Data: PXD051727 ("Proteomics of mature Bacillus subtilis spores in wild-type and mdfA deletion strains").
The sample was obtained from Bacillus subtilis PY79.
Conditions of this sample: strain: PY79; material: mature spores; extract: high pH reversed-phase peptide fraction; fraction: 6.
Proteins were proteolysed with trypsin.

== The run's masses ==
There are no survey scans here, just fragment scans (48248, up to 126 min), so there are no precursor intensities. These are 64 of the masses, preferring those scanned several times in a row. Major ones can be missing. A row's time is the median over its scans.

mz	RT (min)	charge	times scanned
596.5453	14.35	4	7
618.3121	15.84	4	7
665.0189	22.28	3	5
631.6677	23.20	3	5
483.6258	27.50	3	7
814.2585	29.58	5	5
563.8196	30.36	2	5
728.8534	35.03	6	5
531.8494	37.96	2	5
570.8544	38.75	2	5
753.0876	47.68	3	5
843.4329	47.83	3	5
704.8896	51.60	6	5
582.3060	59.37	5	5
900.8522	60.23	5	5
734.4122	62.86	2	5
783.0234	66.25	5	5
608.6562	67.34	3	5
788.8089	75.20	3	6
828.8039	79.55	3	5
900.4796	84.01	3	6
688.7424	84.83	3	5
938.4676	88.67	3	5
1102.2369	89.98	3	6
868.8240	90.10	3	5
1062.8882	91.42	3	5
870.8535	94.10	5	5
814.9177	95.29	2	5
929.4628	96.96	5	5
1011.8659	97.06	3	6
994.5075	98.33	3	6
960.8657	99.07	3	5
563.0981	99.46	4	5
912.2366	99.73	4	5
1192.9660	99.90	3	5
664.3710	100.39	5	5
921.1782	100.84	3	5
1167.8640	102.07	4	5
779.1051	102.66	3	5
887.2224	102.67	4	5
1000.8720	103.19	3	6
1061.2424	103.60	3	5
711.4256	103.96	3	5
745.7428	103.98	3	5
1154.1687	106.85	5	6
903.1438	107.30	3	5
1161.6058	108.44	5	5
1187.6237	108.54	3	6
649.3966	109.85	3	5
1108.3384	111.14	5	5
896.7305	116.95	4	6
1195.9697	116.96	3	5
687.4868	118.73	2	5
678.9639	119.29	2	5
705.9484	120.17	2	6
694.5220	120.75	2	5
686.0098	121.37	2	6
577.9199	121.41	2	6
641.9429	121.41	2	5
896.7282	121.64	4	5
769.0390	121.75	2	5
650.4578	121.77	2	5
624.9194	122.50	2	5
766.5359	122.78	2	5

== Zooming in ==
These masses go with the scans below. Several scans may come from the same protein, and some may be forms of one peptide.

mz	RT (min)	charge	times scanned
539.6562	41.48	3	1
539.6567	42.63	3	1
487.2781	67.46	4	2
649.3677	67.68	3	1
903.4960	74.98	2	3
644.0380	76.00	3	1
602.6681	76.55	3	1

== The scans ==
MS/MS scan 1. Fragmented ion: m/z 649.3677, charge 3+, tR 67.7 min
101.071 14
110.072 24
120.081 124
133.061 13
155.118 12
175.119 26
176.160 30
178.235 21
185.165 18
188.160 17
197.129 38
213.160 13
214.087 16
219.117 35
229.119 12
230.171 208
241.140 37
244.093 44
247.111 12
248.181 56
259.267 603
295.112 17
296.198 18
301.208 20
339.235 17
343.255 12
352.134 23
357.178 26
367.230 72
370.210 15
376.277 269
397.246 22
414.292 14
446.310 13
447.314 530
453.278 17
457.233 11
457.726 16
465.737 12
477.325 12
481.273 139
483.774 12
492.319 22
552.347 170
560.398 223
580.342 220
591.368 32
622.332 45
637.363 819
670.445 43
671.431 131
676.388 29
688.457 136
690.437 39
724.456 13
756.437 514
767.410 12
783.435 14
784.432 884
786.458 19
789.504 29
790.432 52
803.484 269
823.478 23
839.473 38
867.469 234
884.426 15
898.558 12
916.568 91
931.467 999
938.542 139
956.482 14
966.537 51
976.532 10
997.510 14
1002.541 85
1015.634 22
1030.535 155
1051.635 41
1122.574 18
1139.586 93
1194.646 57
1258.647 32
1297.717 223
Peak labels: 376.28 y(1) | 447.31 y(2) | 560.40 y(3) | 688.46 y(4) | 803.48 y(5) | 916.57 y(6) | 1015.63 y(7) | 367.23 b(1) | 481.27 b(2) | 241.14 b(2)^2 | 580.34 b(3) | 637.36 b(4) | 784.43 b(5) | 931.47 b(6) | 1030.54 b(7) | 1258.65 b(9) | 670.45 y(4)-H2O | 671.43 y(4)-NH3 | 786.46 y(5)-NH3 | 898.56 y(6)-H2O | 767.41 b(5)-NH3 | 867.47 b(6)-CH4SO | 457.23 b(6)-H2O^2 | 457.73 b(6)-NH3^2 | 966.54 b(7)-CH4SO | 1194.65 b(9)-CH4SO | 339.24 a(1) | 453.28 a(2) | 552.35 a(3) | 756.44 a(5) | 1002.54 a(7) | 185.17 int(VI-CO) | 213.16 int(VI) | 219.12 int(M(+15.99)V-CO) | 229.12 int(ID) | 244.09 int(DQ) | 247.11 int(M(+15.99)V) | 295.11 int(FM(+15.99)) | 352.13 int(GFM(+15.99)) | 357.18 int(IDQ) | 101.07 immonium Q | 110.07 immonium H | 120.08 immonium F | 230.17 whole tag
Match: (+229.16)-HNVGFM(+15.99)VIDQLAK(+229.16) (0.99)
From: Peptidyl-tRNA hydrolase (pth, P37470)

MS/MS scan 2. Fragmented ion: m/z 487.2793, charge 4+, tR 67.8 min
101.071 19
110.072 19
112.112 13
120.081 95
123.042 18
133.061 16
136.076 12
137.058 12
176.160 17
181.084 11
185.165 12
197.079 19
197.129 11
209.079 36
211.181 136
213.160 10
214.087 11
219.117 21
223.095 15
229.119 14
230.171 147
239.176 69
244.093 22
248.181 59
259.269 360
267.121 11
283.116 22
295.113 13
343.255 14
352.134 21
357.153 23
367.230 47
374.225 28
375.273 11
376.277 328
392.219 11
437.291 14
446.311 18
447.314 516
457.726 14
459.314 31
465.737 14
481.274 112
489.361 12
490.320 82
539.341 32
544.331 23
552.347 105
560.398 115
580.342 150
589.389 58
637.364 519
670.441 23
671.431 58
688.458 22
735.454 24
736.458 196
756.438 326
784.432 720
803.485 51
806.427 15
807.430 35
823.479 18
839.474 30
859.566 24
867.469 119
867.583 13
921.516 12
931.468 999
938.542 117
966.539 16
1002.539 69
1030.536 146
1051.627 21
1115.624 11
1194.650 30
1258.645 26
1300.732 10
Same neutral mass as scan 1, at another charge and at about the same time. Shared peaks include scan 1's b(6), b(7), b(9), y(1), y(2), y(3), y(4) and y(5).
Peak labels: 376.28 y(1) | 447.31 y(2) | 560.40 y(3) | 688.46 y(4) | 803.49 y(5) | 367.23 b(1) | 481.27 b(2) | 580.34 b(3) | 637.36 b(4) | 784.43 b(5) | 931.47 b(6) | 1030.54 b(7) | 1258.65 b(9) | 671.43 y(4)-NH3 | 867.47 b(6)-CH4SO | 457.73 b(6)-NH3^2 | 966.54 b(7)-CH4SO | 1194.65 b(9)-CH4SO | 552.35 a(3) | 756.44 a(5) | 1002.54 a(7) | 185.17 int(VI-CO) | 213.16 int(VI) | 229.12 int(ID) | 244.09 int(DQ) | 295.11 int(FM(+15.99)) | 352.13 int(GFM(+15.99)) | 101.07 immonium Q | 110.07 immonium H | 120.08 immonium F | 230.17 whole tag
Match: (+229.16)-HNVGFM(+15.99)VIDQLAK(+229.16) (0.99)
From: Peptidyl-tRNA hydrolase (pth, P37470)

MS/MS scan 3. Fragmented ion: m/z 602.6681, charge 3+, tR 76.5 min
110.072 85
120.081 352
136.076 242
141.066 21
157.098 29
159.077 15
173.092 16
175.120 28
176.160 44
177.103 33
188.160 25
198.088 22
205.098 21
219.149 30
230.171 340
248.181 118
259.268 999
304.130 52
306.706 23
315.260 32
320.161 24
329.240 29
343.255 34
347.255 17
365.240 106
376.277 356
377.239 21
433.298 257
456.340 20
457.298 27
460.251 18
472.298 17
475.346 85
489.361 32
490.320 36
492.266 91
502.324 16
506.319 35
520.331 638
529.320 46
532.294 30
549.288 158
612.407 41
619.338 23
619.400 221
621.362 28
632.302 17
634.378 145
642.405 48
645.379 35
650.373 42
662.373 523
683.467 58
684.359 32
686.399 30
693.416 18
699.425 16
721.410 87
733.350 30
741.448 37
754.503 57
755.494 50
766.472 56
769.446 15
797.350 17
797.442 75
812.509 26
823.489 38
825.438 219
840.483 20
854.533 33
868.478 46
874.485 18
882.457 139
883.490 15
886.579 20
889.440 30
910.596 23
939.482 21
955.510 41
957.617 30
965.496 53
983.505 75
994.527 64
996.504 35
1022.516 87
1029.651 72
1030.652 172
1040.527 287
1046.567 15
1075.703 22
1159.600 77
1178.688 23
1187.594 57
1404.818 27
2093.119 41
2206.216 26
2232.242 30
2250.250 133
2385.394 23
Peak labels: 376.28 y(1) | 433.30 y(2) | 520.33 y(3) | 619.40 y(4) | 766.47 y(5) | 823.49 y(6) | 377.24 b(1) | 492.27 b(2) | 549.29 b(3) | 662.37 b(4) | 825.44 b(5) | 882.46 b(6) | 983.51 b(7) | 1040.53 b(8) | 1187.59 b(9) | 502.32 y(3)-H2O | 965.50 b(7)-H2O | 1022.52 b(8)-H2O | 634.38 a(4) | 797.44 a(5) | 955.51 a(7) | 1159.60 a(9) | 141.07 int(GT-H2O) | 159.08 int(GT) | 177.10 int(GF-CO) | 205.10 int(GF) | 120.08 immonium F | 136.08 immonium Y | 230.17 whole tag
Match: (+229.16)-FN(+0.98)GLYGTGFVSGK(+229.16) (0.99)
From: Peptidyl-tRNA hydrolase (pth, P37470)

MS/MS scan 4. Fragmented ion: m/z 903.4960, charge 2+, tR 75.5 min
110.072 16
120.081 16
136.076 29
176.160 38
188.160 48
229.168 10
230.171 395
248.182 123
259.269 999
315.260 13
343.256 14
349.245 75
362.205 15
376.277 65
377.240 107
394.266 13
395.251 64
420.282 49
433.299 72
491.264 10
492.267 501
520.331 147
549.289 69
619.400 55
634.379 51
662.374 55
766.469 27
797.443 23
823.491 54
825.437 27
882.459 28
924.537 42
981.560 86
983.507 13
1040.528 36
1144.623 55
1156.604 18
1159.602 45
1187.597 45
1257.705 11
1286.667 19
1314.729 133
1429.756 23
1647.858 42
The same neutral mass as scan 3, in a different charge state. Recurring here: that scan's b(8), b(9), y(1), y(2), y(3), y(4), y(5) and y(6).
Peak labels: 376.28 y(1) | 433.30 y(2) | 520.33 y(3) | 619.40 y(4) | 766.47 y(5) | 823.49 y(6) | 924.54 y(7) | 981.56 y(8) | 1144.62 y(9) | 1257.71 y(10) | 1314.73 y(11) | 1429.76 y(12) | 377.24 b(1) | 492.27 b(2) | 549.29 b(3) | 662.37 b(4) | 825.44 b(5) | 882.46 b(6) | 983.51 b(7) | 1040.53 b(8) | 1187.60 b(9) | 1286.67 b(10) | 349.25 a(1) | 634.38 a(4) | 797.44 a(5) | 1159.60 a(9) | 120.08 immonium F | 136.08 immonium Y | 230.17 whole tag
Match: (+229.16)-FN(+0.98)GLYGTGFVSGK(+229.16) (0.99)
From: Peptidyl-tRNA hydrolase (pth, P37470)

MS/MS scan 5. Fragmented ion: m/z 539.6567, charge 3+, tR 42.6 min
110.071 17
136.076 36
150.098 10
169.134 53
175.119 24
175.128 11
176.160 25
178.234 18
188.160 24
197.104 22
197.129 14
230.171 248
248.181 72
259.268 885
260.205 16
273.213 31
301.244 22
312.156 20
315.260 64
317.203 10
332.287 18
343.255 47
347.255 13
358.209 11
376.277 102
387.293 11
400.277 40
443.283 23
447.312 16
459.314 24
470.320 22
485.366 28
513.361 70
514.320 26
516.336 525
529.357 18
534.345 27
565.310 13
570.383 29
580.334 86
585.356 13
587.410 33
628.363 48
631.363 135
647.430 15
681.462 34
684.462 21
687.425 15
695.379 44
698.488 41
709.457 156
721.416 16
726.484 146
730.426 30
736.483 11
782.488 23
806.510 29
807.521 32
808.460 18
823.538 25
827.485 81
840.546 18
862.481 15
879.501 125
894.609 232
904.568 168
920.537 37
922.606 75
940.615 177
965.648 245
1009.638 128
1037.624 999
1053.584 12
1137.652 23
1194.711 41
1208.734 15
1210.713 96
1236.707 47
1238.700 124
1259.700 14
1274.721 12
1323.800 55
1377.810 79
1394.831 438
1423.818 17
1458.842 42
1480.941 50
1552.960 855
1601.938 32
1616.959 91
Peak labels: 376.28 y(1) | 580.33 y(3) | 1274.72 y(10) | 343.26 b(1) | 400.28 b(2) | 513.36 b(3) | 570.38 b(4) | 726.48 b(5) | 823.54 b(6) | 922.61 b(7) | 1037.62 b(8) | 459.31 y(2)-CH4SO | 516.34 y(3)-CH4SO | 631.36 y(4)-CH4SO | 730.43 y(5)-CH4SO | 827.49 y(6)-CH4SO | 1210.71 y(10)-CH4SO | 709.46 b(5)-NH3 | 806.51 b(6)-NH3 | 315.26 a(1) | 485.37 a(3) | 698.49 a(5) | 894.61 a(7) | 1009.64 a(8) | 1616.96 p | 312.16 int(PVN(+0.98)) | 230.17 whole tag
Match: (+229.16)-IGIGRPVN(+0.98)GM(+15.99)K(+229.16) (0.99)
From: Peptidyl-tRNA hydrolase (pth, P37470)

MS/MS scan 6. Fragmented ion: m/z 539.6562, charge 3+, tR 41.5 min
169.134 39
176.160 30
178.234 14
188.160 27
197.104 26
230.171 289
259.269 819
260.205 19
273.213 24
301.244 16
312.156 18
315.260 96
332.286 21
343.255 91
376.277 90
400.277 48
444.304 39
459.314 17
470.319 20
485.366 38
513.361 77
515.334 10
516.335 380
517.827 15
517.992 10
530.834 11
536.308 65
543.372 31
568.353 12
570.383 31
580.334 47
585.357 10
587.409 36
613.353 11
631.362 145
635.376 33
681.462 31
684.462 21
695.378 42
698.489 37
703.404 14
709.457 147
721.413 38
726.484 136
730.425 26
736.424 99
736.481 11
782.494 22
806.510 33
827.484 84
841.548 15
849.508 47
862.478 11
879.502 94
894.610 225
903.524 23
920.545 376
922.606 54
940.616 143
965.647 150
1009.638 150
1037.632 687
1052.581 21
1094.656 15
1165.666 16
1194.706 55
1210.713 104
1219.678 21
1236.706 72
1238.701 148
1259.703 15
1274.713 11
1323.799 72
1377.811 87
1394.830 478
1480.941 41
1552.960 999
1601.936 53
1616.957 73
Same precursor as scan 5. Shared peaks include scan 5's b(3), b(4), b(5), b(7), b(8), y(1), y(3) and y(10).
Peak labels: 376.28 y(1) | 580.33 y(3) | 1274.71 y(10) | 343.26 b(1) | 400.28 b(2) | 513.36 b(3) | 570.38 b(4) | 726.48 b(5) | 922.61 b(7) | 1037.63 b(8) | 1094.66 b(9) | 459.31 y(2)-CH4SO | 516.34 y(3)-CH4SO | 631.36 y(4)-CH4SO | 827.48 y(6)-CH4SO | 1210.71 y(10)-CH4SO | 709.46 b(5)-NH3 | 806.51 b(6)-NH3 | 315.26 a(1) | 485.37 a(3) | 698.49 a(5) | 894.61 a(7) | 1009.64 a(8) | 1616.96 p | 312.16 int(PVN(+0.98)) | 230.17 whole tag
Match: (+229.16)-IGIGRPVN(+0.98)GM(+15.99)K(+229.16) (0.99)
From: Peptidyl-tRNA hydrolase (pth, P37470)

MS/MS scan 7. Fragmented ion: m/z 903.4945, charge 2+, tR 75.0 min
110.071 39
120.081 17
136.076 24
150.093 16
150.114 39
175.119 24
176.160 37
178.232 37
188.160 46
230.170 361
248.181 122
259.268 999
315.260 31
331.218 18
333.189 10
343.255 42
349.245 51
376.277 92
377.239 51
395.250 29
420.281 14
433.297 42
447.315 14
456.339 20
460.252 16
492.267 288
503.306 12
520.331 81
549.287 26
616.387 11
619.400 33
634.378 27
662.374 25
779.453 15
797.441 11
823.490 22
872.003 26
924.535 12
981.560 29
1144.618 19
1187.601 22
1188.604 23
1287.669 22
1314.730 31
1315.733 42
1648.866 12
The same precursor as scan 4. Shared peaks include scan 4's y(2), y(3), y(4), y(6), y(7), y(8), y(9) and y(11).
Peak labels: 376.28 y(1) | 433.30 y(2) | 520.33 y(3) | 619.40 y(4) | 823.49 y(6) | 924.54 y(7) | 981.56 y(8) | 1144.62 y(9) | 1314.73 y(11) | 377.24 b(1) | 492.27 b(2) | 549.29 b(3) | 662.37 b(4) | 1187.60 b(9) | 503.31 y(3)-NH3 | 349.25 a(1) | 634.38 a(4) | 120.08 immonium F | 136.08 immonium Y | 230.17 whole tag | 1188.60 b(9) 13C | 1315.73 y(11) 13C
Match: (+229.16)-FN(+0.98)GLYGTGFVSGK(+229.16) (0.99)
From: Peptidyl-tRNA hydrolase (pth, P37470)

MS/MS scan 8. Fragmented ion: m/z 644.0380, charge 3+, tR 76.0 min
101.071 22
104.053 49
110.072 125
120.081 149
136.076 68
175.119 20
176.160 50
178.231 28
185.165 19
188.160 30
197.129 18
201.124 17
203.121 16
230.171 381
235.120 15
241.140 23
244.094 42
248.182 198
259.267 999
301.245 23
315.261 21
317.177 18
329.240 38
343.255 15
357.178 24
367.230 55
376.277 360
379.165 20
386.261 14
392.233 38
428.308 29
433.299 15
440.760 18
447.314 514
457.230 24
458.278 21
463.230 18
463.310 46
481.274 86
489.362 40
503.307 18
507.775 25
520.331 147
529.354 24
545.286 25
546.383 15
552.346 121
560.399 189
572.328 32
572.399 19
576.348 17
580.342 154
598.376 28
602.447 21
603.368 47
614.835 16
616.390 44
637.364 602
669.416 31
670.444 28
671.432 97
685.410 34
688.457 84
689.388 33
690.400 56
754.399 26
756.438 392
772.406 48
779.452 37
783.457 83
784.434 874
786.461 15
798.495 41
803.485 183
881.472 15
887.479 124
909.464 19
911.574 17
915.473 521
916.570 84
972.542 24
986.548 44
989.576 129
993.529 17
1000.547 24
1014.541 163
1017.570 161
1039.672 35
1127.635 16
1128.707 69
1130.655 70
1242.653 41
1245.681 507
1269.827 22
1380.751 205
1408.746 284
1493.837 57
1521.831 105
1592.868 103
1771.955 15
Compared with scan 1, the neutral mass is about 15.99 Da lighter. The peaks in common include that scan's b(4), b(5), y(1), y(2), y(3), y(4), y(5) and y(6). Moved by the same mass: that scan's b(6) to 915.47, b(7) to 1014.54, b(9) to 1242.65.
Peak labels: 376.28 y(1) | 447.31 y(2) | 560.40 y(3) | 688.46 y(4) | 803.49 y(5) | 916.57 y(6) | 367.23 b(1) | 481.27 b(2) | 241.14 b(2)^2 | 580.34 b(3) | 637.36 b(4) | 784.43 b(5) | 915.47 b(6) | 1014.54 b(7) | 507.78 b(7)^2 | 1127.64 b(8) | 1242.65 b(9) | 670.44 y(4)-H2O | 671.43 y(4)-NH3 | 786.46 y(5)-NH3 | 552.35 a(3) | 756.44 a(5) | 887.48 a(6) | 986.55 a(7) | 244.09 int(DQ) | 357.18 int(IDQ) | 101.07 immonium Q | 104.05 immonium M | 110.07 immonium H | 120.08 immonium F | 230.17 whole tag
Match: (+229.16)-HNVGFMVIDQLAK(+229.16) (0.99)
From: Peptidyl-tRNA hydrolase (pth, P37470)

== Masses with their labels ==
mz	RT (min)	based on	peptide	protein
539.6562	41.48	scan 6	(+229.16)-IGIGRPVN(+0.98)GM(+15.99)K(+229.16)	pth
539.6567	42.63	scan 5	(+229.16)-IGIGRPVN(+0.98)GM(+15.99)K(+229.16)	pth
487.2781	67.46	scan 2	(+229.16)-HNVGFM(+15.99)VIDQLAK(+229.16)	pth
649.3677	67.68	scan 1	(+229.16)-HNVGFM(+15.99)VIDQLAK(+229.16)	pth
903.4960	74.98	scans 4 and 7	(+229.16)-FN(+0.98)GLYGTGFVSGK(+229.16)	pth
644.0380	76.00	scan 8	(+229.16)-HNVGFMVIDQLAK(+229.16)	pth
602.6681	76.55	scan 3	(+229.16)-FN(+0.98)GLYGTGFVSGK(+229.16)	pth

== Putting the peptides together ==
- Scans 1, 2, 3, 4, 5, 6, 7 and 8: 3 peptides of Peptidyl-tRNA hydrolase (pth, P37470). These scans cover residues 19-31, 42-54 and 131-141 of its 188 residues.